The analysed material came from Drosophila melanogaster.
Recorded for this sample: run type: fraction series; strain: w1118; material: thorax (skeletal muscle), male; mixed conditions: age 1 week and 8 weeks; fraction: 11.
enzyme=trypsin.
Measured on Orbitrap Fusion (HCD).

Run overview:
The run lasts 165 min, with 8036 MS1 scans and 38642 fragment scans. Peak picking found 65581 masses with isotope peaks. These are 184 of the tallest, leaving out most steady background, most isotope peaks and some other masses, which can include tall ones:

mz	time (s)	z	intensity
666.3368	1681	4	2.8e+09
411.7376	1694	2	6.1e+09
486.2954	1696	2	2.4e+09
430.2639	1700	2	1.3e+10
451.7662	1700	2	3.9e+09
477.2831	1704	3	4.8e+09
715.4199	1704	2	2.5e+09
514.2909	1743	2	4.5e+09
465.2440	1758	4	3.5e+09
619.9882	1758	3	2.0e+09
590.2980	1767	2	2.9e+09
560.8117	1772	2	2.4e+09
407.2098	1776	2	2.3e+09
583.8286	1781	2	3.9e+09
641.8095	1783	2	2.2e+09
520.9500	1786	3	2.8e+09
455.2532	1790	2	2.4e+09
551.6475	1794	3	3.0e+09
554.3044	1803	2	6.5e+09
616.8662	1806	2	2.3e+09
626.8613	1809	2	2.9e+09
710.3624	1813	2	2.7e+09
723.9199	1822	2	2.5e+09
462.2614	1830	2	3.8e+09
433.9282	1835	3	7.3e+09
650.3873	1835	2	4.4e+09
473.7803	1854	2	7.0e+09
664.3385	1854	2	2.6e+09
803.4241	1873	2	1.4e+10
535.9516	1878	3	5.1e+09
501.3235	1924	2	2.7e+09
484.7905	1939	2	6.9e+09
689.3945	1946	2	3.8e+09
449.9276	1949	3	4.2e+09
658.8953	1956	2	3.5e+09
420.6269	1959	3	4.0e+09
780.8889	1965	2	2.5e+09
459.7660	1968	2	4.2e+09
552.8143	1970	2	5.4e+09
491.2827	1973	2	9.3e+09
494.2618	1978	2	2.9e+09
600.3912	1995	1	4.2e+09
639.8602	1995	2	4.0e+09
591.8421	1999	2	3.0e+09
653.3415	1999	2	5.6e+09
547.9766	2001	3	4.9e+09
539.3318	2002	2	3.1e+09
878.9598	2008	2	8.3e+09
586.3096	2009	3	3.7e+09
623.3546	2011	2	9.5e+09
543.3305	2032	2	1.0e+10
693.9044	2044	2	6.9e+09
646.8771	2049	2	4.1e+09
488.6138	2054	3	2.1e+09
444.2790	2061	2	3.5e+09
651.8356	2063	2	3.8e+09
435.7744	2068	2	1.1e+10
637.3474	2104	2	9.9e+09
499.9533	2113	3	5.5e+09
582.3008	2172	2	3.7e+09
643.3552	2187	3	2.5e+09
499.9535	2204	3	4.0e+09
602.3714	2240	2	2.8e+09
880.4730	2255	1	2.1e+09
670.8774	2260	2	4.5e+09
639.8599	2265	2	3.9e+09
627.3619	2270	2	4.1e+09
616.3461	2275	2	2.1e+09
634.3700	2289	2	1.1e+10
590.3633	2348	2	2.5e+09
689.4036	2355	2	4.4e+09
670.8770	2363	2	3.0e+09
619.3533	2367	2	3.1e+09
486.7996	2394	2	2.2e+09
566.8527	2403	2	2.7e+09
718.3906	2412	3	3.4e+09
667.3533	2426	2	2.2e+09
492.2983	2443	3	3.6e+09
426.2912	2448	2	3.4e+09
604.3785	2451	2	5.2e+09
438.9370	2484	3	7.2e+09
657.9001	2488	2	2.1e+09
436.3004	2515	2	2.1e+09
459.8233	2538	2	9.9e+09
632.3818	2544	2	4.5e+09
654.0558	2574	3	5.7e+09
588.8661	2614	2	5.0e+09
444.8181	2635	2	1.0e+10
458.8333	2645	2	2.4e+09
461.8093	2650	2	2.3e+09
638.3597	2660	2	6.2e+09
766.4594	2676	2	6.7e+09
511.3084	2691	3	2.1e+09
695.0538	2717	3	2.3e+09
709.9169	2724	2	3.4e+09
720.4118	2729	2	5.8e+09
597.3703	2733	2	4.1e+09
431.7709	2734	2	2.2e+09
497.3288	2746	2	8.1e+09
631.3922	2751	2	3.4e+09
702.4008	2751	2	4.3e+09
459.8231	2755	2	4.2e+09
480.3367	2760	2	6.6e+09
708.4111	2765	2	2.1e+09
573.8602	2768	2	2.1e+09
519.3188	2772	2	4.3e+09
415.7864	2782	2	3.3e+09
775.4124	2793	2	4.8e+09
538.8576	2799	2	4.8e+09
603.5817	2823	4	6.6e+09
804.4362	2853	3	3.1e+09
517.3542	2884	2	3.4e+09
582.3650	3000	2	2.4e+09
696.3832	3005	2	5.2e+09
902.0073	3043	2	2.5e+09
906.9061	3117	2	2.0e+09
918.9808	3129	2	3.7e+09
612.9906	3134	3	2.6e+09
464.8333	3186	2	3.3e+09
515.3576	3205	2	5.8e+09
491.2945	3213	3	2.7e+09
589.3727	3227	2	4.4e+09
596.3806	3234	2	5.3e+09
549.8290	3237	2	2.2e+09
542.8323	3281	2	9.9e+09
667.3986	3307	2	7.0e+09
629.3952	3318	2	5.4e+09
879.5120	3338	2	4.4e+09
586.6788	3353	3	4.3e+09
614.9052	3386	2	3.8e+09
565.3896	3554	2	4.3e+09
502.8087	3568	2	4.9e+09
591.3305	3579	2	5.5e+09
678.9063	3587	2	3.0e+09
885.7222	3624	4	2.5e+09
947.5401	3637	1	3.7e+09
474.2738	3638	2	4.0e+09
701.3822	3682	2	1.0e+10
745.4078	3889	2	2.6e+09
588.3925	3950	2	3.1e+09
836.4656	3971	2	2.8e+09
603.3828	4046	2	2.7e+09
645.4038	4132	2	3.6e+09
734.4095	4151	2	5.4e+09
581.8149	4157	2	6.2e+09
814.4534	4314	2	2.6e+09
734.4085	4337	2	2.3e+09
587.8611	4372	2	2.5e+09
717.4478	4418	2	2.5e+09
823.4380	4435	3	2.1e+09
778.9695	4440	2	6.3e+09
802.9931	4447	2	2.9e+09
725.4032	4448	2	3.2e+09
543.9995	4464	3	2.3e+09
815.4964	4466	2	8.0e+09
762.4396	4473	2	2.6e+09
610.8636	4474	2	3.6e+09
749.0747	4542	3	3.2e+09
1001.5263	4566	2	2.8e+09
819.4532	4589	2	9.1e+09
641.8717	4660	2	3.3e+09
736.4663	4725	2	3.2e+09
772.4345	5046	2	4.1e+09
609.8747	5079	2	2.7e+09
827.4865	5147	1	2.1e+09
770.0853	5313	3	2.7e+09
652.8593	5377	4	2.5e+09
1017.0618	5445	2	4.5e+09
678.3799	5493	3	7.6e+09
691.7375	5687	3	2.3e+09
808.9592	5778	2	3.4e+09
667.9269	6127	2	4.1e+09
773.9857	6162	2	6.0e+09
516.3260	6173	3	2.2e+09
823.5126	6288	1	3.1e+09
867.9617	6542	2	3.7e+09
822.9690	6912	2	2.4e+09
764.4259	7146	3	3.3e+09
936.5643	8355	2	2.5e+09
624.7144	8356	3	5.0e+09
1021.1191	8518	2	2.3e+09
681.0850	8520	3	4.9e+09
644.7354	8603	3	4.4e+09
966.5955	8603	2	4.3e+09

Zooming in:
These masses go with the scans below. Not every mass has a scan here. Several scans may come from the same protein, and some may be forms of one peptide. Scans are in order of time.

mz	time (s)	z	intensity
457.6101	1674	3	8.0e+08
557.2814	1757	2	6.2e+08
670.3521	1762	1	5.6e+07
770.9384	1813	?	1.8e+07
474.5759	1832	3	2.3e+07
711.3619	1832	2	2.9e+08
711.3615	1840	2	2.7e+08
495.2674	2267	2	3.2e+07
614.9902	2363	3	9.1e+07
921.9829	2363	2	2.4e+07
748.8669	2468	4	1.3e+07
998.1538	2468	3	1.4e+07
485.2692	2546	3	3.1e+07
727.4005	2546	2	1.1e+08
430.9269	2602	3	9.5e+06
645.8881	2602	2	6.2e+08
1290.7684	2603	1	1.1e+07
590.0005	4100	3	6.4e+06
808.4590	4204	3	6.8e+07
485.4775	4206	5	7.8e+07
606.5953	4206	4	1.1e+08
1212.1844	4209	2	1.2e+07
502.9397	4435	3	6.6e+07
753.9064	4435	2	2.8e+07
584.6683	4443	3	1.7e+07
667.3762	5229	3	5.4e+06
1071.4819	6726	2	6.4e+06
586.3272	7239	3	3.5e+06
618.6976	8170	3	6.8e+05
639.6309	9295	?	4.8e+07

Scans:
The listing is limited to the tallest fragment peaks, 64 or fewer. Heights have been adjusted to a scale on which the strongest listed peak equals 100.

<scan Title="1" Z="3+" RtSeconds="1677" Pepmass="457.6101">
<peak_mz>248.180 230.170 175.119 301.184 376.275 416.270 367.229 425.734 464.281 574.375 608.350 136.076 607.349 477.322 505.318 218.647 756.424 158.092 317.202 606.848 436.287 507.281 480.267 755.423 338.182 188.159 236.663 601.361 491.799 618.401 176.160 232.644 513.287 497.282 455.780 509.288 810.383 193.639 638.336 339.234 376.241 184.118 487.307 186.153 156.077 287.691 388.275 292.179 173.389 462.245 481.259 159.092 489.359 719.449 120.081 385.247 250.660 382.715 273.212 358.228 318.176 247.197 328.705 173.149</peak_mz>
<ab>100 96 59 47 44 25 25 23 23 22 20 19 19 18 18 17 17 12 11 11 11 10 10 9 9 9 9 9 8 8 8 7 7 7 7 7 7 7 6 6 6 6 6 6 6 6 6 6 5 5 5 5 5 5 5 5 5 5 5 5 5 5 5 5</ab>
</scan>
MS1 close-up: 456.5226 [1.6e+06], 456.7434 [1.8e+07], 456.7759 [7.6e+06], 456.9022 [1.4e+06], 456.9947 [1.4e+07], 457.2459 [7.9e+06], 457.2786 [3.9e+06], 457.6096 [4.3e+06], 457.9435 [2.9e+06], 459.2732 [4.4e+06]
Matches:
- [+229.1629]-HRETLEK[+229.1629]: 75%
Source protein: GM14349p (anon-WO0153538.36, Q9VAC1), if the peptide is right
Fragment ions: 376.275 (y1 +K[+229.1629]), 505.318 (y2 +E), 618.401 (y3 +L), 719.449 (y4 +T), 367.229 (b1 +[+229.1629]-H), 184.118 (b1++), 487.307 (y2-H2O), 318.176 (b3-NH3++), 339.234 (a1), 230.170 (cleaved tag)

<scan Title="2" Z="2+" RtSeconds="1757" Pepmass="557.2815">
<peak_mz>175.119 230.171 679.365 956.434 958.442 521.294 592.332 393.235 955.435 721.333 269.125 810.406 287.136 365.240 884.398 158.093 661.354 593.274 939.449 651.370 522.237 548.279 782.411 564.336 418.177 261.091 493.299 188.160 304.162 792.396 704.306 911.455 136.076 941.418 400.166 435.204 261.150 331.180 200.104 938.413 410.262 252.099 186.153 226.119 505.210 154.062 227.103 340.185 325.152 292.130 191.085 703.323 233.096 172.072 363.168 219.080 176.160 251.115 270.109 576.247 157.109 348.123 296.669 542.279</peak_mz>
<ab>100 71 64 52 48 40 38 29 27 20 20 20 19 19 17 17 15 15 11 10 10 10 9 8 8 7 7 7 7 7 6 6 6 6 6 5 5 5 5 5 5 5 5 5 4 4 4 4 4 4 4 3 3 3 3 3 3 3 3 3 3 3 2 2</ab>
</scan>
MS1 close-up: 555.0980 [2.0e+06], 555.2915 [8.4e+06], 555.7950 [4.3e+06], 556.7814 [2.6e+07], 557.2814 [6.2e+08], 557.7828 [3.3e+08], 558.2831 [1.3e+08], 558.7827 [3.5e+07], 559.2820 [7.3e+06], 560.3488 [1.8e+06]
Matches:
- [+229.1629]-YQASMER: 99%
Source protein: Guanine nucleotide-binding protein subunit gamma-e (Ggamma30A, Q9NFZ3)
Fragment ions: 175.119 (y1 +R), 304.162 (y2 +E), 435.204 (y3 +M), 522.237 (y4 +S), 593.274 (y5 +A), 721.333 (y6 +Q), 393.235 (b1 +[+229.1629]-Y), 521.294 (b2 +Q), 592.332 (b3 +A), 679.365 (b4 +S), 810.406 (b5 +M), 939.449 (b6 +E), 157.109 (y1-H2O), 158.093 (y1-NH3), 287.136 (y2-NH3), 418.177 (y3-NH3), 505.210 (y4-NH3), 576.247 (y5-NH3), 703.323 (y6-H2O), 704.306 (y6-NH3), 661.354 (b4-H2O), 792.396 (b5-H2O), 365.240 (a1), 493.299 (a2), 564.336 (a3), 651.370 (a4), 782.411 (a5), 911.455 (a6), 548.279 (precursor-H2O++), 191.085 (internal SM-CO), 200.104 (internal QA), 219.080 (internal SM), 233.096 (internal ME-CO), 261.091 (internal ME), 348.123 (internal SME), 136.076 (imm Y), 230.171 (cleaved tag)

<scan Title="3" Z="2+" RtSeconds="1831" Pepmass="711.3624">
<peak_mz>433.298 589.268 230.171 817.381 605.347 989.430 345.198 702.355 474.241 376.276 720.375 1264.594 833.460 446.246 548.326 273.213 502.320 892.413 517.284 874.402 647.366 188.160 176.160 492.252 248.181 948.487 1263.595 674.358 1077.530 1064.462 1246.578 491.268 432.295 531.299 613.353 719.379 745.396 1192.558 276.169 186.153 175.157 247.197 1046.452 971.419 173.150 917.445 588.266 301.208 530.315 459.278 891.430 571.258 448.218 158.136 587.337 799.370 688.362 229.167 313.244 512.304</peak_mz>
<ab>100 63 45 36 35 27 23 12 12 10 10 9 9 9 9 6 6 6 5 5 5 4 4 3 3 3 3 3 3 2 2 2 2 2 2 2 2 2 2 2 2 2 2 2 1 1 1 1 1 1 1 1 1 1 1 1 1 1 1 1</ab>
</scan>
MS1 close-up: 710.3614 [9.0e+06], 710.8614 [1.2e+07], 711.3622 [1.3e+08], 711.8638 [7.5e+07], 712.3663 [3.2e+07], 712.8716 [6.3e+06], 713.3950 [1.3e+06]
Matches:
- [+229.1629]-DEDIDGDGK[+229.1629]: 50%
- [+229.1629]-DEDLDGDGK[+229.1629]: 50%
Source protein: RE20510p (tmn, Q8I0D4)
Fragment ions, assuming the first: 376.276 (y1 +K[+229.1629]), 433.298 (y2 +G), 548.326 (y3 +D), 605.347 (y4 +G), 720.375 (y5 +D), 833.460 (y6 +I), 948.487 (y7 +D), 1077.530 (y8 +E), 345.198 (b1 +[+229.1629]-D), 474.241 (b2 +E), 589.268 (b3 +D), 702.355 (b4 +I), 817.381 (b5 +D), 874.402 (b6 +G), 989.430 (b7 +D), 1046.452 (b8 +G), 530.315 (y3-H2O), 531.299 (y3-NH3), 587.337 (y4-H2O), 571.258 (b3-H2O), 799.370 (b5-H2O), 971.419 (b7-H2O), 446.246 (a2), 674.358 (a4), 230.171 (cleaved tag)

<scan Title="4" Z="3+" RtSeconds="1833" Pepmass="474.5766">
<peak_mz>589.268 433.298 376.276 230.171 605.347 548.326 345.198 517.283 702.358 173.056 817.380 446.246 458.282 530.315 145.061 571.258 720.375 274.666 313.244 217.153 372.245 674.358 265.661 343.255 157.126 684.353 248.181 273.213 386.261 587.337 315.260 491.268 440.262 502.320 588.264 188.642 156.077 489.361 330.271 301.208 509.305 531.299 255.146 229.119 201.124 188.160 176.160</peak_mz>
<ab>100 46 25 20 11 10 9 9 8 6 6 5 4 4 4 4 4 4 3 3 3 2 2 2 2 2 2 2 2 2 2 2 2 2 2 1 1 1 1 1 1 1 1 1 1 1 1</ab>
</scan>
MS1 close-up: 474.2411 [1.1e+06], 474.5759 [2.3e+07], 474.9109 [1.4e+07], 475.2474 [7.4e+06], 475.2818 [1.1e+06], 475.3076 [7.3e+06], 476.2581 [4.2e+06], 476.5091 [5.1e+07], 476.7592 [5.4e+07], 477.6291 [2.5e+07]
Matches:
- [+229.1629]-DEDIDGDGK[+229.1629]: 50%
- [+229.1629]-DEDLDGDGK[+229.1629]: 50%
Source protein: RE20510p (tmn, Q8I0D4)
Fragment ions, assuming the first: 376.276 (y1 +K[+229.1629]), 188.642 (y1++), 433.298 (y2 +G), 217.153 (y2++), 548.326 (y3 +D), 274.666 (y3++), 605.347 (y4 +G), 720.375 (y5 +D), 345.198 (b1 +[+229.1629]-D), 589.268 (b3 +ED), 702.358 (b4 +I), 817.380 (b5 +D), 530.315 (y3-H2O), 531.299 (y3-NH3), 265.661 (y3-H2O++), 587.337 (y4-H2O), 571.258 (b3-H2O), 446.246 (a2), 674.358 (a4), 145.061 (internal DG-CO), 173.056 (internal DG), 201.124 (internal DI-CO), 229.119 (internal DI), 230.171 (cleaved tag)

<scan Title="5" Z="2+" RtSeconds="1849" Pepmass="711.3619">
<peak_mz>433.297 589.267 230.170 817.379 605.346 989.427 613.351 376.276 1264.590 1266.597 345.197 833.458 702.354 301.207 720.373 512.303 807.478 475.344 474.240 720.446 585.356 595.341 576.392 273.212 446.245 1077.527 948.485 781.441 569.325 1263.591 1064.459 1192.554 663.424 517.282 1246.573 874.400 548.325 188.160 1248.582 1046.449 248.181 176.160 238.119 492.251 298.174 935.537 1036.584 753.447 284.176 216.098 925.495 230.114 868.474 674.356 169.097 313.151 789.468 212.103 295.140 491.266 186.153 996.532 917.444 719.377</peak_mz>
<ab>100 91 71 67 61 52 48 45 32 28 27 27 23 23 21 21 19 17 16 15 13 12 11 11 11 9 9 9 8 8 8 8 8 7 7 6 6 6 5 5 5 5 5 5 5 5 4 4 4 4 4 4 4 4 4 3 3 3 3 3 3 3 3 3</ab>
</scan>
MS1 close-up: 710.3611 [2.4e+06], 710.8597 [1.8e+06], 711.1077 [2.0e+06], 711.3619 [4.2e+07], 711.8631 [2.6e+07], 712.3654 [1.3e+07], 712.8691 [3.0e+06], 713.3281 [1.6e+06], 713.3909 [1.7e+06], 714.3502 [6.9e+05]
Matches:
- [+229.1629]-DEDIDGDGK[+229.1629]: 50%
- [+229.1629]-DEDLDGDGK[+229.1629]: 50%
Source protein: RE20510p (tmn, Q8I0D4)
Fragment ions, assuming the first: 376.276 (y1 +K[+229.1629]), 433.297 (y2 +G), 548.325 (y3 +D), 605.346 (y4 +G), 720.373 (y5 +D), 833.458 (y6 +I), 948.485 (y7 +D), 1077.527 (y8 +E), 345.197 (b1 +[+229.1629]-D), 474.240 (b2 +E), 589.267 (b3 +D), 702.354 (b4 +I), 817.379 (b5 +D), 874.400 (b6 +G), 989.427 (b7 +D), 1046.449 (b8 +G), 446.245 (a2), 674.356 (a4), 230.170 (cleaved tag)

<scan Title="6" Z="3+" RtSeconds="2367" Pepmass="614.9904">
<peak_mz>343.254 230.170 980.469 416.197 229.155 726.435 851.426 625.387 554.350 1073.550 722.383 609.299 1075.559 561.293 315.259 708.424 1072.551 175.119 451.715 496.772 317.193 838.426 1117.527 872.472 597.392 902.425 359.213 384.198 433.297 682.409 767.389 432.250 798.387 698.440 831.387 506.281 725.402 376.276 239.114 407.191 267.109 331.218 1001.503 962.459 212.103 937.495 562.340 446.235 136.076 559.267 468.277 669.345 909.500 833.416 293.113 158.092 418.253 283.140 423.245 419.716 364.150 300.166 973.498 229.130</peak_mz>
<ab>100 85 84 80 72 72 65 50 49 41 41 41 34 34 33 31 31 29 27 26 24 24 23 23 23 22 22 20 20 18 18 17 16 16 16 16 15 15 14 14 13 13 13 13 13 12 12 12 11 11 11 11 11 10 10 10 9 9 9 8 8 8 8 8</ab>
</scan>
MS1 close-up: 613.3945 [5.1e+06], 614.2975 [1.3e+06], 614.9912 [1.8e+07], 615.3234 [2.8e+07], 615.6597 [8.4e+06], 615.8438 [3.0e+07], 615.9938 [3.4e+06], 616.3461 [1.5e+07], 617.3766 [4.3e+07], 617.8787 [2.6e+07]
Matches:
- [+229.1629]-IPNATHEEIYEAAR: 99%
Source protein: Protein unc-13 homolog 4B (stac, Q9VBY8)
Fragment ions: 175.119 (y1 +R), 317.193 (y3 +AA), 446.235 (y4 +E), 609.299 (y5 +Y), 722.383 (y6 +I), 851.426 (y7 +E), 980.469 (y8 +E), 1117.527 (y9 +H), 559.267 (y9++), 343.254 (b1 +[+229.1629]-I), 554.350 (b3 +PN), 625.387 (b4 +A), 726.435 (b5 +T), 432.250 (b6++ +H), 496.772 (b7++ +E), 561.293 (b8++ +E), 158.092 (y1-NH3), 229.130 (y2-NH3), 300.166 (y3-NH3), 833.416 (y7-H2O), 962.459 (y8-H2O), 708.424 (b5-H2O), 423.245 (b6-H2O++), 315.259 (a1), 597.392 (a4), 698.440 (a5), 212.103 (internal PN), 239.114 (internal TH), 267.109 (internal HE), 283.140 (internal PNA), 293.113 (internal YE), 364.150 (internal YEA), 136.076 (imm Y), 230.170 (cleaved tag)

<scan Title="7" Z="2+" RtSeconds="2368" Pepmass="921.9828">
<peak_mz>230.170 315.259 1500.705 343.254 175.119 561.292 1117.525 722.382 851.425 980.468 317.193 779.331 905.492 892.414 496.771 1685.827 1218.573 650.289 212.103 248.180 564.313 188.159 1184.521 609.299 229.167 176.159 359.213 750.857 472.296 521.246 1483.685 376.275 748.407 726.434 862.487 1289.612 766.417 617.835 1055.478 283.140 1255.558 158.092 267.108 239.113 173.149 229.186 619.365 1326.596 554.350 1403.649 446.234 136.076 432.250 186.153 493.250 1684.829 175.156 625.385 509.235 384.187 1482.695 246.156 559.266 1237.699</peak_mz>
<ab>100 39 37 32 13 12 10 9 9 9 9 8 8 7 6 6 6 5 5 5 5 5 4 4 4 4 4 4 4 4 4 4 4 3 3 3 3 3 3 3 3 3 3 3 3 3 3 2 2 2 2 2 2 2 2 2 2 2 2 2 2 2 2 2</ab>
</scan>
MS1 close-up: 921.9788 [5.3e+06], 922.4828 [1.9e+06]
The same neutral mass as scan 6, at another charge and at about the same time. The peaks in common include scan 6's y3, y4, y5, y6, y7, y8, y9 and y9++.
Matches:
- [+229.1629]-IPNATHEEIYEAAR: 99%
Source protein: Protein unc-13 homolog 4B (stac, Q9VBY8)
Fragment ions: 175.119 (y1 +R), 246.156 (y2 +A), 317.193 (y3 +A), 446.234 (y4 +E), 609.299 (y5 +Y), 722.382 (y6 +I), 851.425 (y7 +E), 980.468 (y8 +E), 1117.525 (y9 +H), 559.266 (y9++), 1218.573 (y10 +T), 1289.612 (y11 +A), 1403.649 (y12 +N), 1500.705 (y13 +P), 750.857 (y13++), 343.254 (b1 +[+229.1629]-I), 554.350 (b3 +PN), 625.385 (b4 +A), 726.434 (b5 +T), 496.771 (b7++ +HE), 561.292 (b8++ +E), 617.835 (b9++ +I), 158.092 (y1-NH3), 1482.695 (y13-H2O), 1483.685 (y13-NH3), 315.259 (a1), 212.103 (internal PN), 239.113 (internal TH), 267.108 (internal HE), 283.140 (internal PNA), 384.187 (internal PNAT), 509.235 (internal HEEI), 521.246 (internal PNATH), 650.289 (internal PNATHE), 136.076 (imm Y), 230.170 (cleaved tag)

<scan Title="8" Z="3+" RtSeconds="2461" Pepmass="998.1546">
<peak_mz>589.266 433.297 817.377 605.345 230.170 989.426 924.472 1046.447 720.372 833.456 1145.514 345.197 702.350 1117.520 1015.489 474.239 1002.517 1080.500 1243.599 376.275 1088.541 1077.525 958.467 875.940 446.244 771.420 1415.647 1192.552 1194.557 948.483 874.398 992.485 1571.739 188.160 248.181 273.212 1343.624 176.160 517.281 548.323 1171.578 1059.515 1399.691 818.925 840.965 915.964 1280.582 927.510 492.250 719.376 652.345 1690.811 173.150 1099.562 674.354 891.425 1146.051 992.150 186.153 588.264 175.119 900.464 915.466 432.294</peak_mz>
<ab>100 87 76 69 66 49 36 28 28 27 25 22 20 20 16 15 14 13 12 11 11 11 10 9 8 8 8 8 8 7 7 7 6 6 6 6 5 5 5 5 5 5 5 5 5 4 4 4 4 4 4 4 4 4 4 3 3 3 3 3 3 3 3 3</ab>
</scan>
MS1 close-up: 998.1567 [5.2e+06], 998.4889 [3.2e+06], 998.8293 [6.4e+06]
Matches:
- [+229.1629]-DEDIDGDGVPNSK[+229.1629]DEDIDGDGK[+229.1629]: 99%
Source protein: RE20510p (tmn, Q8I0D4)
Fragment ions: 376.275 (y1 +K[+229.1629]), 433.297 (y2 +G), 548.323 (y3 +D), 605.345 (y4 +G), 720.372 (y5 +D), 833.456 (y6 +I), 948.483 (y7 +D), 1077.525 (y8 +E), 1192.552 (y9 +D), 818.925 (y11++ +SK[+229.1629]), 875.940 (y12++ +N), 924.472 (y13++ +P), 1002.517 (y15++ +GV), 1088.541 (y17++ +GD), 1146.051 (y18++ +D), 345.197 (b1 +[+229.1629]-D), 474.239 (b2 +E), 589.266 (b3 +D), 702.350 (b4 +I), 817.377 (b5 +D), 874.398 (b6 +G), 989.426 (b7 +D), 1046.447 (b8 +G), 1145.514 (b9 +V), 958.467 (b14++), 1080.500 (b16++ +ED), 1194.557 (b18++ +ID), 1280.582 (b20++ +GD), 1059.515 (y8-H2O), 588.264 (y9-NH3++), 915.466 (y13-H2O++), 915.964 (y13-NH3++), 446.244 (a2), 674.354 (a4), 1117.520 (a9), 992.150 (precursor-H2O+++), 992.485 (precursor-NH3+++), 771.420 (internal PNSK[+229.1629]D), 900.464 (internal PNSK[+229.1629]DE), 230.170 (cleaved tag)

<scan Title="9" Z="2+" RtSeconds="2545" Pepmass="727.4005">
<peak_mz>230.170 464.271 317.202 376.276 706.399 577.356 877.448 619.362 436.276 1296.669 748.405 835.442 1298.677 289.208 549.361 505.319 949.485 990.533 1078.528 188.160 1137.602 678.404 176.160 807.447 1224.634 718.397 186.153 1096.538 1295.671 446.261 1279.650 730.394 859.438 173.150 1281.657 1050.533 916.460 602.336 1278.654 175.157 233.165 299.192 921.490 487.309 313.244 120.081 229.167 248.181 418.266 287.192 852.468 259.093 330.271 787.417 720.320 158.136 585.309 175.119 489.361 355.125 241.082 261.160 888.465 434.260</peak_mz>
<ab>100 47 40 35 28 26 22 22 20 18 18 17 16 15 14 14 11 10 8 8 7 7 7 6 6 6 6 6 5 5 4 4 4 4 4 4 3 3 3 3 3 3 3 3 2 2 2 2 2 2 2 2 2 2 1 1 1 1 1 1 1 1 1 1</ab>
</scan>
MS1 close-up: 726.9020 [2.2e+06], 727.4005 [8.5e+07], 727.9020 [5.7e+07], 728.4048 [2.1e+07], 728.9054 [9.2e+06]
Matches:
- [+229.1629]-SFIEENEK[+229.1629]: 99%
Source protein: Guanine nucleotide-binding protein subunit gamma-e (Ggamma30A, Q9NFZ3)
Fragment ions: 376.276 (y1 +K[+229.1629]), 505.319 (y2 +E), 619.362 (y3 +N), 748.405 (y4 +E), 877.448 (y5 +E), 990.533 (y6 +I), 1137.602 (y7 +F), 317.202 (b1 +[+229.1629]-S), 464.271 (b2 +F), 577.356 (b3 +I), 706.399 (b4 +E), 835.442 (b5 +E), 949.485 (b6 +N), 1078.528 (b7 +E), 487.309 (y2-H2O), 602.336 (y3-NH3), 730.394 (y4-H2O), 859.438 (y5-H2O), 446.261 (b2-H2O), 289.208 (a1), 436.276 (a2), 549.361 (a3), 678.404 (a4), 807.447 (a5), 921.490 (a6), 1050.533 (a7), 718.397 (precursor-H2O++), 233.165 (internal FI-CO), 241.082 (internal EE-H2O), 259.093 (internal EE), 261.160 (internal FI), 120.081 (imm F), 230.170 (cleaved tag)

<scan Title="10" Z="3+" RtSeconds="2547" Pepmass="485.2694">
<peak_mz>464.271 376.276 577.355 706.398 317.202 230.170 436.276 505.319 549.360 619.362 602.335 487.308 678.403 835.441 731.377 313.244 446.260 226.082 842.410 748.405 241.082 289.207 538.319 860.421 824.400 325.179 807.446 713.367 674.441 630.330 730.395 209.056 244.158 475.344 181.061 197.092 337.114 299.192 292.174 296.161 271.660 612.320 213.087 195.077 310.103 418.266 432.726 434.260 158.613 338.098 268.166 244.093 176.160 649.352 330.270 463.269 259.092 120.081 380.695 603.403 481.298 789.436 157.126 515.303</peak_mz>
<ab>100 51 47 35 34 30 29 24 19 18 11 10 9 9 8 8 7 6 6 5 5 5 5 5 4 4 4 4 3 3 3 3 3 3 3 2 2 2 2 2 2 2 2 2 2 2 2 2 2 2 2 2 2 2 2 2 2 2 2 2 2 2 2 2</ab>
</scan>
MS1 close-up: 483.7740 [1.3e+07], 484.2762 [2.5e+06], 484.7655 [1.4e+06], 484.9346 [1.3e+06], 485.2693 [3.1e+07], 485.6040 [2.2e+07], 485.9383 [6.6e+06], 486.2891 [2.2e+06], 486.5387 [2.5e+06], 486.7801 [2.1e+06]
Same neutral mass as scan 9, at another charge and at about the same time. The peaks in common include that scan's b2, b3, b4, b5, y1, y2, y3 and y4.
Matches:
- [+229.1629]-SFIEENEK[+229.1629]: 99%
Source protein: Guanine nucleotide-binding protein subunit gamma-e (Ggamma30A, Q9NFZ3)
Fragment ions: 376.276 (y1 +K[+229.1629]), 505.319 (y2 +E), 619.362 (y3 +N), 748.405 (y4 +E), 317.202 (b1 +[+229.1629]-S), 464.271 (b2 +F), 577.355 (b3 +I), 706.398 (b4 +E), 835.441 (b5 +E), 487.308 (y2-H2O), 244.158 (y2-H2O++), 602.335 (y3-NH3), 730.395 (y4-H2O), 731.377 (y4-NH3), 860.421 (y5-NH3), 446.260 (b2-H2O), 289.207 (a1), 436.276 (a2), 549.360 (a3), 678.403 (a4), 807.446 (a5), 226.082 (internal EN-H2O), 241.082 (internal EE-H2O), 244.093 (internal EN), 259.092 (internal EE), 120.081 (imm F), 230.170 (cleaved tag)

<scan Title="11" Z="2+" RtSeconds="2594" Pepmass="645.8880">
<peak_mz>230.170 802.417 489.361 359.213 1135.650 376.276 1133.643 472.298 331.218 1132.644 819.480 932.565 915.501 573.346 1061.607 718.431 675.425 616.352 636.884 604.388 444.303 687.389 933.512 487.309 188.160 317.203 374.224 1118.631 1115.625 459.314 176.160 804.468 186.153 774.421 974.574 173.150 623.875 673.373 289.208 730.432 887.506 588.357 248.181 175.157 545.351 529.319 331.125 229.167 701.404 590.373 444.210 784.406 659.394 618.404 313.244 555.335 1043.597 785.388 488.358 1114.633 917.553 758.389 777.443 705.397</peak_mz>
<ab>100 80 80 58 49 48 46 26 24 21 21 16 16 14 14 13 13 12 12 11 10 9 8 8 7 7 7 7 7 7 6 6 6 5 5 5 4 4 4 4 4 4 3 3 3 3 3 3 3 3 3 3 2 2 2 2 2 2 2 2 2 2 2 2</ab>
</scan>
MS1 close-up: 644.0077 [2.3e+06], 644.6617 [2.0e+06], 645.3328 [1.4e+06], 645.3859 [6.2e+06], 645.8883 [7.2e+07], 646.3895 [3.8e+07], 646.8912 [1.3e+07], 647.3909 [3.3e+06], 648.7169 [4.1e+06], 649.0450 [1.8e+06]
Matches:
- [+229.1629]-ELTNDLK[+229.1629]: 99%
Source protein: Long-chain-fatty-acid--CoA ligase (ACSL1, Q9VVT8)
Fragment ions: 376.276 (y1 +K[+229.1629]), 489.361 (y2 +L), 604.388 (y3 +D), 718.431 (y4 +N), 819.480 (y5 +T), 932.565 (y6 +L), 359.213 (b1 +[+229.1629]-E), 472.298 (b2 +L), 573.346 (b3 +T), 687.389 (b4 +N), 802.417 (b5 +D), 915.501 (b6 +L), 701.404 (y4-NH3), 555.335 (b3-H2O), 784.406 (b5-H2O), 785.388 (b5-NH3), 331.218 (a1), 444.303 (a2), 545.351 (a3), 659.394 (a4), 774.421 (a5), 887.506 (a6), 636.884 (precursor-H2O++), 331.125 (internal TND), 444.210 (internal LTND), 230.170 (cleaved tag)

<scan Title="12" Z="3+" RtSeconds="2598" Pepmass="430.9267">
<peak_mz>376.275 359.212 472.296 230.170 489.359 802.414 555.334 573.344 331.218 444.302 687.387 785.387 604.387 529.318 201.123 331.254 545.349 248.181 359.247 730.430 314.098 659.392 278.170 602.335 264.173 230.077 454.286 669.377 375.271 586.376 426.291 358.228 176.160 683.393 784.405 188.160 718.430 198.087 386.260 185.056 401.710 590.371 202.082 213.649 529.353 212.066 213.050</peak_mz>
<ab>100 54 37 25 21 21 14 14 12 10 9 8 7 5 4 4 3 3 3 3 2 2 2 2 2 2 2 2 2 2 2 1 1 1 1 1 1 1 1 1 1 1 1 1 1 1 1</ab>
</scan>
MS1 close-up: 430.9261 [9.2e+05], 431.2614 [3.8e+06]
The same neutral mass as scan 11, in a different charge state and at about the same time. Shared peaks include that scan's b2, b3, b4, b5, y1, y2, y3 and y4.
Matches:
- [+229.1629]-ELTNDLK[+229.1629]: 99%
Source protein: Long-chain-fatty-acid--CoA ligase (ACSL1, Q9VVT8)
Fragment ions: 376.275 (y1 +K[+229.1629]), 489.359 (y2 +L), 604.387 (y3 +D), 718.430 (y4 +N), 359.212 (b1 +[+229.1629]-E), 472.296 (b2 +L), 573.344 (b3 +T), 687.387 (b4 +N), 802.414 (b5 +D), 359.247 (y1-NH3), 586.376 (y3-H2O), 454.286 (b2-H2O), 555.334 (b3-H2O), 669.377 (b4-H2O), 784.405 (b5-H2O), 785.387 (b5-NH3), 331.218 (a1), 444.302 (a2), 545.349 (a3), 659.392 (a4), 202.082 (internal ND-CO), 230.077 (internal ND), 230.170 (cleaved tag)

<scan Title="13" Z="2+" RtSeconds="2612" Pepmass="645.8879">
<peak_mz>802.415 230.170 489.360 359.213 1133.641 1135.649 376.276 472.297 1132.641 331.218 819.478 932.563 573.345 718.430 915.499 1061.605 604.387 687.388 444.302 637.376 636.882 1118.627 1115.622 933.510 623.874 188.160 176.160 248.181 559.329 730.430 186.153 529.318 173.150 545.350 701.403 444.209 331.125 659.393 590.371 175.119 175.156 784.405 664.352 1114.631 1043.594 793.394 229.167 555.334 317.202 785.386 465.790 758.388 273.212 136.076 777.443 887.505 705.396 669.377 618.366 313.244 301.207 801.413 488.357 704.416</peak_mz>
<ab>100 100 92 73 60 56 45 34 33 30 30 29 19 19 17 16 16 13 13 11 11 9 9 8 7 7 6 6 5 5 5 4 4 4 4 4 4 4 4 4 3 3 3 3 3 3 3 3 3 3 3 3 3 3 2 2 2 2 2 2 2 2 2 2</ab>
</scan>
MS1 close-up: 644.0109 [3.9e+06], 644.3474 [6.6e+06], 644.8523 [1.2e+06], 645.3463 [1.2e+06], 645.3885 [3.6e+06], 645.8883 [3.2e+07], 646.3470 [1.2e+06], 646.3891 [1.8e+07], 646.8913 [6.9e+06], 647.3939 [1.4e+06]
Same precursor as scan 11 and at about the same time. Shared peaks include that scan's b5, b6, y1, y2, y3, y4, y5 and y6.
Matches:
- [+229.1629]-ELTNDLK[+229.1629]: 99%
Source protein: Long-chain-fatty-acid--CoA ligase (ACSL1, Q9VVT8)
Fragment ions: 376.276 (y1 +K[+229.1629]), 489.360 (y2 +L), 604.387 (y3 +D), 718.430 (y4 +N), 819.478 (y5 +T), 932.563 (y6 +L), 359.213 (b1 +[+229.1629]-E), 472.297 (b2 +L), 573.345 (b3 +T), 687.388 (b4 +N), 802.415 (b5 +D), 915.499 (b6 +L), 701.403 (y4-NH3), 555.334 (b3-H2O), 669.377 (b4-H2O), 784.405 (b5-H2O), 785.386 (b5-NH3), 331.218 (a1), 444.302 (a2), 545.350 (a3), 659.393 (a4), 887.505 (a6), 636.882 (precursor-H2O++), 637.376 (precursor-NH3++), 331.125 (internal TND), 444.209 (internal LTND), 230.170 (cleaved tag)

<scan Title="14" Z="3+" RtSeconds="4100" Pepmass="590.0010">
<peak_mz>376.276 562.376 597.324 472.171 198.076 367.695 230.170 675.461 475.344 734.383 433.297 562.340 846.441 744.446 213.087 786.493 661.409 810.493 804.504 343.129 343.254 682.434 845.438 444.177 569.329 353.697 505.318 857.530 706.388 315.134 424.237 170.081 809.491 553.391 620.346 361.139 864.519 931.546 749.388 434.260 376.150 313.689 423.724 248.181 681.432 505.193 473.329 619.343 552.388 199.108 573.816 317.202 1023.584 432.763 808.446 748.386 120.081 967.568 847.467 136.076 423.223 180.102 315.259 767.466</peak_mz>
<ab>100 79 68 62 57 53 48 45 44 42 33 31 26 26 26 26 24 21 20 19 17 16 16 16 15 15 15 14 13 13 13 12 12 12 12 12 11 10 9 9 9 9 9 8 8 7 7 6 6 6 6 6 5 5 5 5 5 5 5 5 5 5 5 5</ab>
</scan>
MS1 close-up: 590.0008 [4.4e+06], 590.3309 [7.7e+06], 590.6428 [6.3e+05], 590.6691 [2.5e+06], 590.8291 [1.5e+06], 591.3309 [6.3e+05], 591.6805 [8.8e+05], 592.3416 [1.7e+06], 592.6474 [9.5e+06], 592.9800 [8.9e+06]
Matches:
- [+229.1629]-FGYHIIM[+15.9949]VEGK[+229.1629]: 99%
Source protein: Peptidyl-prolyl cis-trans isomerase (Dmel\CG11858, Q9VBU4)
Fragment ions: 376.276 (y1 +K[+229.1629]), 433.297 (y2 +G), 562.340 (y3 +E), 661.409 (y4 +V), 808.446 (y5 +M[+15.9949]), 434.260 (b2 +[+229.1629]-FG), 597.324 (b3 +Y), 734.383 (b4 +H), 367.695 (b4++), 847.467 (b5 +I), 424.237 (b5++), 744.446 (y5-CH4SO), 857.530 (y6-CH4SO), 569.329 (a3), 706.388 (a4), 120.081 (imm F), 136.076 (imm Y), 230.170 (cleaved tag)

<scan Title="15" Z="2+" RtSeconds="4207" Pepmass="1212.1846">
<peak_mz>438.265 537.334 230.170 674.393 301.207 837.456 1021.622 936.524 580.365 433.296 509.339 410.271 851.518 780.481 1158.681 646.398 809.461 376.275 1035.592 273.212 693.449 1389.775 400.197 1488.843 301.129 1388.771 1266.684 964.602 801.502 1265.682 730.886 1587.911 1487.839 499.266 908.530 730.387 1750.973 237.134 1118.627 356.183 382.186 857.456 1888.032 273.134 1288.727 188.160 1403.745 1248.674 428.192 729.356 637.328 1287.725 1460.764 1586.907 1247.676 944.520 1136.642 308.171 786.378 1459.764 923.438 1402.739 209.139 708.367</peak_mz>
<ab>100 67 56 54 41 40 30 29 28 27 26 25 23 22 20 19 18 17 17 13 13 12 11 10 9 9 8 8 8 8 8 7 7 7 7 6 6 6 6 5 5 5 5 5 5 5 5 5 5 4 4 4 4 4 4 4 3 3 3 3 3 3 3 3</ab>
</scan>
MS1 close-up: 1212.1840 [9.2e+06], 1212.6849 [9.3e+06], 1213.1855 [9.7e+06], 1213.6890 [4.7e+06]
Matches:
- [+229.1629]-AHVHYVVTEHGIASLFGK[+229.1629]: 99%
Source protein: GM14349p (anon-WO0153538.36, Q9VAC1)
Fragment ions: 376.275 (y1 +K[+229.1629]), 433.296 (y2 +G), 580.365 (y3 +F), 693.449 (y4 +L), 780.481 (y5 +S), 851.518 (y6 +A), 964.602 (y7 +I), 1021.622 (y8 +G), 1158.681 (y9 +H), 1287.725 (y10 +E), 1388.771 (y11 +T), 1487.839 (y12 +V), 1586.907 (y13 +V), 301.207 (b1 +[+229.1629]-A), 438.265 (b2 +H), 537.334 (b3 +V), 674.393 (b4 +H), 837.456 (b5 +Y), 936.524 (b6 +V), 1035.592 (b7 +V), 1136.642 (b8 +T), 1265.682 (b9 +E), 1402.739 (b10 +H), 1459.764 (b11 +G), 730.387 (b11++), 1118.627 (b8-H2O), 1247.676 (b9-H2O), 273.212 (a1), 410.271 (a2), 509.339 (a3), 646.398 (a4), 809.461 (a5), 908.530 (a6), 209.139 (internal HV-CO), 237.134 (internal HV), 273.134 (internal HY-CO), 301.129 (internal HY), 308.171 (internal HGI), 400.197 (internal VHY), 499.266 (internal VHYV), 230.170 (cleaved tag), 730.886 (b11++ iso1), 1248.674 (b9-H2O iso1), 1266.684 (b9 iso1), 1288.727 (y10 iso1), 1389.775 (y11 iso1), 1403.745 (b10 iso1), 1460.764 (b11 iso1), 1488.843 (y12 iso1), 1587.911 (y13 iso1)

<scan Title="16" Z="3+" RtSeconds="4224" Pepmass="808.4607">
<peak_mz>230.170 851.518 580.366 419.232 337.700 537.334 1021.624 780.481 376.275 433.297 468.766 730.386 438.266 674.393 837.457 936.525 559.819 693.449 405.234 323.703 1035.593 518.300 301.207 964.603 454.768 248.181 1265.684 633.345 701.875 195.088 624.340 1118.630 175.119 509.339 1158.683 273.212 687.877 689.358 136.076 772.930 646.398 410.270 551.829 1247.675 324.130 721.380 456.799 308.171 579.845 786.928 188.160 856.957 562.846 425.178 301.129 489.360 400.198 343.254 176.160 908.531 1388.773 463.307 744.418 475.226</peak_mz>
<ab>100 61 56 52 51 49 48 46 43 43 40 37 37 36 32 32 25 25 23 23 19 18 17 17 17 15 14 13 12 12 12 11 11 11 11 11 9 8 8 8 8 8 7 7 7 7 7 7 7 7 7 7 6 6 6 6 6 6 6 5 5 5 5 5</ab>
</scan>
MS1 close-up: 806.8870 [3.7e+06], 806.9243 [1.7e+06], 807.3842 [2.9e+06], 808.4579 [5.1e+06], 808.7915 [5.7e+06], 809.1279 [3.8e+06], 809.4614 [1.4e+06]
Same neutral mass as scan 15, at another charge and at about the same time. Shared peaks include that scan's y3, y4, y5, y6, y7, y8, y9 and y11.
Matches:
- [+229.1629]-AHVHYVVTEHGIASLFGK[+229.1629]: 99%
Source protein: GM14349p (anon-WO0153538.36, Q9VAC1)
Fragment ions: 376.275 (y1 +K[+229.1629]), 433.297 (y2 +G), 580.366 (y3 +F), 693.449 (y4 +L), 780.481 (y5 +S), 851.518 (y6 +A), 964.603 (y7 +I), 1021.624 (y8 +G), 1158.683 (y9 +H), 579.845 (y9++), 1388.773 (y11 +TE), 744.418 (y12++ +V), 301.207 (b1 +[+229.1629]-A), 438.266 (b2 +H), 537.334 (b3 +V), 674.393 (b4 +H), 337.700 (b4++), 837.457 (b5 +Y), 419.232 (b5++), 936.525 (b6 +V), 468.766 (b6++), 1035.593 (b7 +V), 518.300 (b7++), 1265.684 (b9 +TE), 633.345 (b9++), 701.875 (b10++ +H), 730.386 (b11++ +G), 786.928 (b12++ +I), 1118.630 (b8-H2O), 559.819 (b8-H2O++), 1247.675 (b9-H2O), 624.340 (b9-H2O++), 721.380 (b11-H2O++), 856.957 (b14-H2O++), 273.212 (a1), 410.270 (a2), 509.339 (a3), 646.398 (a4), 908.531 (a6), 195.088 (internal HG), 301.129 (internal HY), 308.171 (internal HGI), 324.130 (internal EHG), 400.198 (internal VHY), 425.178 (internal TEHG), 136.076 (imm Y), 230.170 (cleaved tag)

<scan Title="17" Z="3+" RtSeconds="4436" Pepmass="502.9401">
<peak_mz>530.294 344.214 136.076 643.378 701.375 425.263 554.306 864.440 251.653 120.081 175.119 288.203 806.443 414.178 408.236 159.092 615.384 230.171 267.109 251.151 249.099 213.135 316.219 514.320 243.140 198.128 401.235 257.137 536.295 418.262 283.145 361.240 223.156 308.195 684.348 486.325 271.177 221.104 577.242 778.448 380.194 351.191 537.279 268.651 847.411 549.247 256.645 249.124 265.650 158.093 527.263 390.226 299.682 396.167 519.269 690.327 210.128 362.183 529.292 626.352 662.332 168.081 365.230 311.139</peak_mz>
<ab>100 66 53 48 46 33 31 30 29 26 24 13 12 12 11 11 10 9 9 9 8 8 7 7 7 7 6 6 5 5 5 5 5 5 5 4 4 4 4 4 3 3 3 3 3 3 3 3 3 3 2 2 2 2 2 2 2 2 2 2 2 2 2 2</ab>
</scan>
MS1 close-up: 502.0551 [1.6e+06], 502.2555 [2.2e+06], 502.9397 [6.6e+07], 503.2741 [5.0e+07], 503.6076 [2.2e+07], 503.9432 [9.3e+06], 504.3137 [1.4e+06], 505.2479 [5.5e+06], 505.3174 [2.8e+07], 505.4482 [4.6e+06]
Matches:
- [+229.1629]-NWLYFEHLR: 99%
Source protein: Glucosidase II subunit alpha (GCS2alpha, Q7KMM4)
Fragment ions: 175.119 (y1 +R), 288.203 (y2 +L), 425.263 (y3 +H), 213.135 (y3++), 554.306 (y4 +E), 701.375 (y5 +F), 351.191 (y5++), 864.440 (y6 +Y), 344.214 (b1 +[+229.1629]-N), 530.294 (b2 +W), 643.378 (b3 +L), 806.443 (b4 +Y), 158.093 (y1-NH3), 271.177 (y2-NH3), 408.236 (y3-NH3), 536.295 (y4-H2O), 537.279 (y4-NH3), 268.651 (y4-H2O++), 684.348 (y5-NH3), 847.411 (y6-NH3), 626.352 (b3-NH3), 316.219 (a1), 615.384 (a3), 778.448 (a4), 223.156 (internal HL-CO), 249.099 (internal EH-H2O), 251.151 (internal HL), 267.109 (internal EH), 283.145 (internal YF-CO), 311.139 (internal YF), 362.183 (internal EHL-H2O), 380.194 (internal EHL), 396.167 (internal FEH-H2O), 414.178 (internal FEH), 527.263 (internal FEHL), 577.242 (internal YFEH), 120.081 (imm F), 136.076 (imm Y), 159.092 (imm W), 230.171 (cleaved tag)

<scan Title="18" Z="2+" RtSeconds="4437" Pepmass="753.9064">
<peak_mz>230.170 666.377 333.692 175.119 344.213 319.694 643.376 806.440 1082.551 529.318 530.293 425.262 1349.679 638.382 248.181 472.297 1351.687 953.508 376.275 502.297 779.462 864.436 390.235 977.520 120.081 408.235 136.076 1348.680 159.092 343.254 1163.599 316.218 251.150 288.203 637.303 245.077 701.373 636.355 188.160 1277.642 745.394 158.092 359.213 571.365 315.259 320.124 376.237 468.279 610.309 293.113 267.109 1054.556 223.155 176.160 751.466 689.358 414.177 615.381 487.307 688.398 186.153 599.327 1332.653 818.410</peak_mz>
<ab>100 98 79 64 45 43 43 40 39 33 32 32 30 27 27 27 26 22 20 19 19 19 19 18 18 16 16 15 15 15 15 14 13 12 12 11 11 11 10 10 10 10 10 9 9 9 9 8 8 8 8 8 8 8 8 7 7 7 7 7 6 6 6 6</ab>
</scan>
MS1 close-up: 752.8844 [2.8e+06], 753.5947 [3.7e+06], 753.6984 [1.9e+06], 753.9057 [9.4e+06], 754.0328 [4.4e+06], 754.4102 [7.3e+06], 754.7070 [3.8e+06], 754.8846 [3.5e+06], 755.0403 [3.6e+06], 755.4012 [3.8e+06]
The same neutral mass as scan 17, at another charge and at about the same time. Recurring here: that scan's b2, b3, b4, y1, y2, y3, y5 and y6.
Matches:
- [+229.1629]-NWLYFEHLR: 99%
Source protein: Glucosidase II subunit alpha (GCS2alpha, Q7KMM4)
Fragment ions: 175.119 (y1 +R), 288.203 (y2 +L), 425.262 (y3 +H), 701.373 (y5 +FE), 864.436 (y6 +Y), 977.520 (y7 +L), 1163.599 (y8 +W), 344.213 (b1 +[+229.1629]-N), 530.293 (b2 +W), 643.376 (b3 +L), 806.440 (b4 +Y), 953.508 (b5 +F), 1082.551 (b6 +E), 610.309 (b7++ +H), 158.092 (y1-NH3), 408.235 (y3-NH3), 316.218 (a1), 502.297 (a2), 615.381 (a3), 1054.556 (a6), 745.394 (precursor-NH3++), 414.177 (internal FEH), 120.081 (imm F), 136.076 (imm Y), 159.092 (imm W), 230.170 (cleaved tag)

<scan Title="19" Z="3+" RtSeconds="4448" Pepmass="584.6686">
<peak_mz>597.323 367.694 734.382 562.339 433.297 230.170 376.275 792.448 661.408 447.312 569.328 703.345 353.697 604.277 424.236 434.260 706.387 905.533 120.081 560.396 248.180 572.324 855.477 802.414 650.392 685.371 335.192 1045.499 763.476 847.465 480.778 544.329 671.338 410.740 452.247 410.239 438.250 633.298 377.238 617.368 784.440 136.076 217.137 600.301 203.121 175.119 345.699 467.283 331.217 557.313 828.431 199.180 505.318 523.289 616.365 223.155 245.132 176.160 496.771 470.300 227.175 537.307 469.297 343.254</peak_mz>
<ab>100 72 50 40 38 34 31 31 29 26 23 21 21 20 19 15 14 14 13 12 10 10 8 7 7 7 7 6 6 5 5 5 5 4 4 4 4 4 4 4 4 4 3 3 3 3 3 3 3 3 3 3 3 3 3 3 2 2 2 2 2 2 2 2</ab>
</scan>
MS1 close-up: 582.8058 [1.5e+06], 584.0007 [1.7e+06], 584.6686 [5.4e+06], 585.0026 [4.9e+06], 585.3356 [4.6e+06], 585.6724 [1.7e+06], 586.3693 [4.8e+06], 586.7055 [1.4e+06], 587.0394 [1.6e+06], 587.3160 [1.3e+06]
Relative to scan 14, the neutral mass is about 16.00 Da lighter. Recurring here: scan 14's b4, b4++, b5, b5++, y1, y2, y3 and y4. Moved by the same mass: scan 14's y5 to 792.448.
Matches:
- [+229.1629]-FGYHIIMVEGK[+229.1629]: 99%
Source protein: Peptidyl-prolyl cis-trans isomerase (Dmel\CG11858, Q9VBU4)
Fragment ions: 376.275 (y1 +K[+229.1629]), 433.297 (y2 +G), 562.339 (y3 +E), 661.408 (y4 +V), 792.448 (y5 +M), 905.533 (y6 +I), 377.238 (b1 +[+229.1629]-F), 434.260 (b2 +G), 597.323 (b3 +Y), 734.382 (b4 +H), 367.694 (b4++), 847.465 (b5 +I), 424.236 (b5++), 480.778 (b6++ +I), 544.329 (y3-H2O), 569.328 (a3), 706.387 (a4), 199.180 (internal II-CO), 217.137 (internal IM-CO), 227.175 (internal II), 245.132 (internal IM), 120.081 (imm F), 136.076 (imm Y), 230.170 (cleaved tag)
Likely interfering peptide: [+229.1629]-SDGDVVADGFLAK[+229.1629] (3+, m/z 584.66): 447.312 (y2), 560.396 (y3), 604.277 (b4), 703.345 (b5), 802.414 (b6), 1045.499 (b9)

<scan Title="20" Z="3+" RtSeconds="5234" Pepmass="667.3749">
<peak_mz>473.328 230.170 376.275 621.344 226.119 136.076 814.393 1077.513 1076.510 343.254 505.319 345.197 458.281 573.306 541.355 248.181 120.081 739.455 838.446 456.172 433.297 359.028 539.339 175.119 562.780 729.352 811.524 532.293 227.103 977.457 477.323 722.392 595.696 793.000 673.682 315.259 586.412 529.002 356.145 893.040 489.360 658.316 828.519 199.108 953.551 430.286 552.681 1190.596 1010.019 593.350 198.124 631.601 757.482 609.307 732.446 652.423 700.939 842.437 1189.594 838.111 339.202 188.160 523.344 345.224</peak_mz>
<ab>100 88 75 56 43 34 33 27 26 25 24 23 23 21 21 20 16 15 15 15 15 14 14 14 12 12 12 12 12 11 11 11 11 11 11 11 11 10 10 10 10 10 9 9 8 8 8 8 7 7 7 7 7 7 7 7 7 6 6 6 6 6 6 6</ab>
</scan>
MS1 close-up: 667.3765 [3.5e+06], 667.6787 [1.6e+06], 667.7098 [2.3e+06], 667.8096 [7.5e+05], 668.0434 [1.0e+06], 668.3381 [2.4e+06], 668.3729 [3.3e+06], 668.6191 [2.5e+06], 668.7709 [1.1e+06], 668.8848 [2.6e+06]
Matches:
- [+229.1629]-DIYPQDDLPQIPK[+229.1629]: 95%
Source protein: Polycomb protein Sfmbt (Sfmbt, Q9VK33)
Fragment ions: 376.275 (y1 +K[+229.1629]), 473.328 (y2 +P), 586.412 (y3 +I), 811.524 (y5 +PQ), 345.197 (b1 +[+229.1629]-D), 458.281 (b2 +I), 621.344 (b3 +Y), 1076.510 (b7), 1189.594 (b8 +L), 430.286 (a2), 593.350 (a3), 339.202 (internal LPQ), 456.172 (internal PQDD), 136.076 (imm Y), 230.170 (cleaved tag), 1077.513 (b7 iso1), 1190.596 (b8 iso1)

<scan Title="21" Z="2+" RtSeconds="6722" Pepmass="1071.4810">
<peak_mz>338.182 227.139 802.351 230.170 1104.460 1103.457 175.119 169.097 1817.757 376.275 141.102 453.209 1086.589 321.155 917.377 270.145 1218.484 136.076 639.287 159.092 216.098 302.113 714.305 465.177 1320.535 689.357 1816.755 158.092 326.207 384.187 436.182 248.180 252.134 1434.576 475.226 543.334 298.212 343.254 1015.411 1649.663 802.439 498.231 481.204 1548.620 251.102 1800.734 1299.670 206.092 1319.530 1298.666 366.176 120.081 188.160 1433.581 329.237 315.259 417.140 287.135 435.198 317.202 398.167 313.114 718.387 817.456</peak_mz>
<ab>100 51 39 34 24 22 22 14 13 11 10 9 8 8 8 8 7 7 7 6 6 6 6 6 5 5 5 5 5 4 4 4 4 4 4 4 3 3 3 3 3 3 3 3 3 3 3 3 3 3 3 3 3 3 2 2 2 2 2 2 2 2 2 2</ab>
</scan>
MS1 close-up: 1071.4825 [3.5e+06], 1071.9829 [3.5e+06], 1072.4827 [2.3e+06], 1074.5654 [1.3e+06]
Matches:
- [+42.0106]-ALVPATNNTDWDYWDYR: 99%
Source protein: CG7409 (Dmel\CG7409, Q9VSA9)
Fragment ions: 175.119 (y1 +R), 338.182 (y2 +Y), 453.209 (y3 +D), 639.287 (y4 +W), 802.351 (y5 +Y), 917.377 (y6 +D), 1103.457 (y7 +W), 1218.484 (y8 +D), 1319.530 (y9 +T), 1433.581 (y10 +N), 1816.755 (y14), 227.139 (b2 +[+42.0106]-AL), 326.207 (b3 +V), 158.092 (y1-NH3), 321.155 (y2-NH3), 435.198 (y3-H2O), 436.182 (y3-NH3), 298.212 (a3), 141.102 (internal PA-CO), 169.097 (internal PA), 216.098 (internal TN), 252.134 (internal PAT-H2O), 270.145 (internal PAT), 287.135 (internal ATN), 302.113 (internal DW), 384.187 (internal PATN), 417.140 (internal DWD), 465.177 (internal WDY), 498.231 (internal PATNN), 136.076 (imm Y), 159.092 (imm W), 1104.460 (y7 iso1), 1434.576 (y10 iso1)

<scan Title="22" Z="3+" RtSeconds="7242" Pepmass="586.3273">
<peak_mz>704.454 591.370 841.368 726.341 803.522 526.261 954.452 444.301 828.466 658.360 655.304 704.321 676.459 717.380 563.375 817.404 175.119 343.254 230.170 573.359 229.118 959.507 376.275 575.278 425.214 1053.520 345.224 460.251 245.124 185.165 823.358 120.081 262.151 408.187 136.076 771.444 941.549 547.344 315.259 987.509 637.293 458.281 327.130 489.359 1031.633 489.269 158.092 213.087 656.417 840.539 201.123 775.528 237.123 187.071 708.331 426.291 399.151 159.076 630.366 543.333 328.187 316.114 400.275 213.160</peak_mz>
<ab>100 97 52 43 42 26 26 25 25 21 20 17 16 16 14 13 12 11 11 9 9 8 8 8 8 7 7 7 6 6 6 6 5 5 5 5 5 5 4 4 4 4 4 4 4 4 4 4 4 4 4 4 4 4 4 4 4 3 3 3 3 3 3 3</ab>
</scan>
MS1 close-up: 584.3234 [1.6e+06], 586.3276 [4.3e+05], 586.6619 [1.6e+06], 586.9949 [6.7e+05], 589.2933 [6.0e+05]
Matches:
- [+229.1629]-LTFIVLDAETYSR: 99%
Source protein: Alpha/beta-tubulin-N-acetyltransferase 9 (Mnat9, Q9V9V9)
Fragment ions: 175.119 (y1 +R), 262.151 (y2 +S), 425.214 (y3 +Y), 526.261 (y4 +T), 655.304 (y5 +E), 726.341 (y6 +A), 841.368 (y7 +D), 954.452 (y8 +L), 1053.520 (y9 +V), 343.254 (b1 +[+229.1629]-L), 444.301 (b2 +T), 591.370 (b3 +F), 704.454 (b4 +I), 803.522 (b5 +V), 1031.633 (b7 +LD), 158.092 (y1-NH3), 245.124 (y2-NH3), 408.187 (y3-NH3), 637.293 (y5-H2O), 708.331 (y6-H2O), 823.358 (y7-H2O), 426.291 (b2-H2O), 573.359 (b3-H2O), 315.259 (a1), 563.375 (a3), 676.459 (a4), 775.528 (a5), 159.076 (internal DA-CO), 185.165 (internal IV-CO), 187.071 (internal DA), 201.123 (internal LD-CO), 213.160 (internal IV), 229.118 (internal LD), 316.114 (internal DAE), 328.187 (internal VLD), 120.081 (imm F), 136.076 (imm Y), 230.170 (cleaved tag)

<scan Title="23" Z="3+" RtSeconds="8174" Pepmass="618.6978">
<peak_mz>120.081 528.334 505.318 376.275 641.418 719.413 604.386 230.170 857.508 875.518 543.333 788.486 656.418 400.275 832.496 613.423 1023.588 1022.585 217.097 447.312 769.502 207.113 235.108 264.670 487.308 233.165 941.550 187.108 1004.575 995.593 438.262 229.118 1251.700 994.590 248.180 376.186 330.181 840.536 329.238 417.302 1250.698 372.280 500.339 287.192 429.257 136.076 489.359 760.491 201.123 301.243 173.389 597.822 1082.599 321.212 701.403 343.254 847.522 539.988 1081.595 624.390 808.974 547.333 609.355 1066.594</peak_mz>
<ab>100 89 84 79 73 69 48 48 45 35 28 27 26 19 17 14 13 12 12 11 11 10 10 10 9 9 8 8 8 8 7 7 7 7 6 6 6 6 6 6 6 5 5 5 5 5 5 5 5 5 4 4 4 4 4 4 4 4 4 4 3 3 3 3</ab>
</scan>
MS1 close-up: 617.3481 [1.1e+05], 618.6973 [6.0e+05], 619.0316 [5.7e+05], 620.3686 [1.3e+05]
Matches:
- [+229.1629]-GIQIFSFIDVEK[+229.1629]: 99%
Source protein: Long-chain-fatty-acid--CoA ligase (ACSL1, Q9VVT8)
Fragment ions: 376.275 (y1 +K[+229.1629]), 505.318 (y2 +E), 604.386 (y3 +V), 719.413 (y4 +D), 832.496 (y5 +I), 1066.594 (y7 +SF), 287.192 (b1 +[+229.1629]-G), 400.275 (b2 +I), 528.334 (b3 +Q), 641.418 (b4 +I), 788.486 (b5 +F), 875.518 (b6 +S), 1022.585 (b7 +F), 1250.698 (b9 +ID), 487.308 (y2-H2O), 701.403 (y4-H2O), 624.390 (b4-NH3), 857.508 (b6-H2O), 1004.575 (b7-H2O), 372.280 (a2), 500.339 (a3), 613.423 (a4), 760.491 (a5), 847.522 (a6), 994.590 (a7), 201.123 (internal ID-CO), 207.113 (internal FS-CO), 217.097 (internal FS-H2O), 229.118 (internal ID), 235.108 (internal FS), 376.186 (internal FID), 120.081 (imm F), 230.170 (cleaved tag), 995.593 (a7 iso1), 1023.588 (b7 iso1), 1251.700 (b9 iso1)

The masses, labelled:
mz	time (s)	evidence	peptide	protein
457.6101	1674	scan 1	[+229.1629]-HRETLEK[+229.1629] (uncertain)	GM14349p (Q9VAC1), if the peptide is right
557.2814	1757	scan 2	[+229.1629]-YQASMER	Ggamma30A
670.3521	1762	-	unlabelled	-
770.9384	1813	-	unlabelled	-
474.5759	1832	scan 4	[+229.1629]-DEDIDGDGK[+229.1629] (I or L uncertain)	tmn
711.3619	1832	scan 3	[+229.1629]-DEDIDGDGK[+229.1629] (I or L uncertain)	tmn
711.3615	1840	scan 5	[+229.1629]-DEDIDGDGK[+229.1629] (I or L uncertain)	tmn
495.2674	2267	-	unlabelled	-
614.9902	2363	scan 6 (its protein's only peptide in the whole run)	[+229.1629]-IPNATHEEIYEAAR	stac (rests on one peptide)
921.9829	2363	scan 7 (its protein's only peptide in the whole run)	[+229.1629]-IPNATHEEIYEAAR	stac (rests on one peptide)
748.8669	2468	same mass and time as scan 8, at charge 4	[+229.1629]-DEDIDGDGVPNSK[+229.1629]DEDIDGDGK[+229.1629]	tmn
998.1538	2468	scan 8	[+229.1629]-DEDIDGDGVPNSK[+229.1629]DEDIDGDGK[+229.1629]	tmn
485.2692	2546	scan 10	[+229.1629]-SFIEENEK[+229.1629]	Ggamma30A
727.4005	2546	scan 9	[+229.1629]-SFIEENEK[+229.1629]	Ggamma30A
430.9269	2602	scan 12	[+229.1629]-ELTNDLK[+229.1629]	ACSL1
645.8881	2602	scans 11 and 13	[+229.1629]-ELTNDLK[+229.1629]	ACSL1
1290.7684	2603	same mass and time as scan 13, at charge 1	[+229.1629]-ELTNDLK[+229.1629]	ACSL1
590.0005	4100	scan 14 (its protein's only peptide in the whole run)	[+229.1629]-FGYHIIM[+15.9949]VEGK[+229.1629]	Peptidyl-prolyl cis-trans isomerase (Q9VBU4) (rests on one peptide)
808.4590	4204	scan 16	[+229.1629]-AHVHYVVTEHGIASLFGK[+229.1629]	GM14349p (Q9VAC1)
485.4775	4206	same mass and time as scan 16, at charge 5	[+229.1629]-AHVHYVVTEHGIASLFGK[+229.1629]	GM14349p (Q9VAC1)
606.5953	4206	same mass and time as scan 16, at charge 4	[+229.1629]-AHVHYVVTEHGIASLFGK[+229.1629]	GM14349p (Q9VAC1)
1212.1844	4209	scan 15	[+229.1629]-AHVHYVVTEHGIASLFGK[+229.1629]	GM14349p (Q9VAC1)
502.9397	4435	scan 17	[+229.1629]-NWLYFEHLR	GCS2alpha
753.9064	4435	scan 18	[+229.1629]-NWLYFEHLR	GCS2alpha
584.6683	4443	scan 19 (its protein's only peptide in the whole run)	[+229.1629]-FGYHIIMVEGK[+229.1629]	Peptidyl-prolyl cis-trans isomerase (Q9VBU4) (rests on one peptide)
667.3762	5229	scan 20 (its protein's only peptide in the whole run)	[+229.1629]-DIYPQDDLPQIPK[+229.1629]	Sfmbt (rests on one peptide)
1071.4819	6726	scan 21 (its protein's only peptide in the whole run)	[+42.0106]-ALVPATNNTDWDYWDYR	CG7409 (Q9VSA9) (rests on one peptide)
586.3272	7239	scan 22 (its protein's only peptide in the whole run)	[+229.1629]-LTFIVLDAETYSR	Mnat9 (rests on one peptide)
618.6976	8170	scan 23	[+229.1629]-GIQIFSFIDVEK[+229.1629]	ACSL1
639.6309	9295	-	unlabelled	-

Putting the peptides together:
- Scans 2, 9 and 10: 2 peptides of Guanine nucleotide-binding protein subunit gamma-e (Ggamma30A, Q9NFZ3). These scans cover residues 23-29 and 41-48 of its 72 residues.
- Scans 3, 4, 5 and 8: 2 peptides of RE20510p (tmn, Q8I0D4). These scans cover residues 166-187 of its 952 residues.
- Scans 11, 12, 13 and 23: 2 peptides of Long-chain-fatty-acid--CoA ligase (ACSL1, Q9VVT8). These scans cover residues 249-260 and 356-362 of its 704 residues.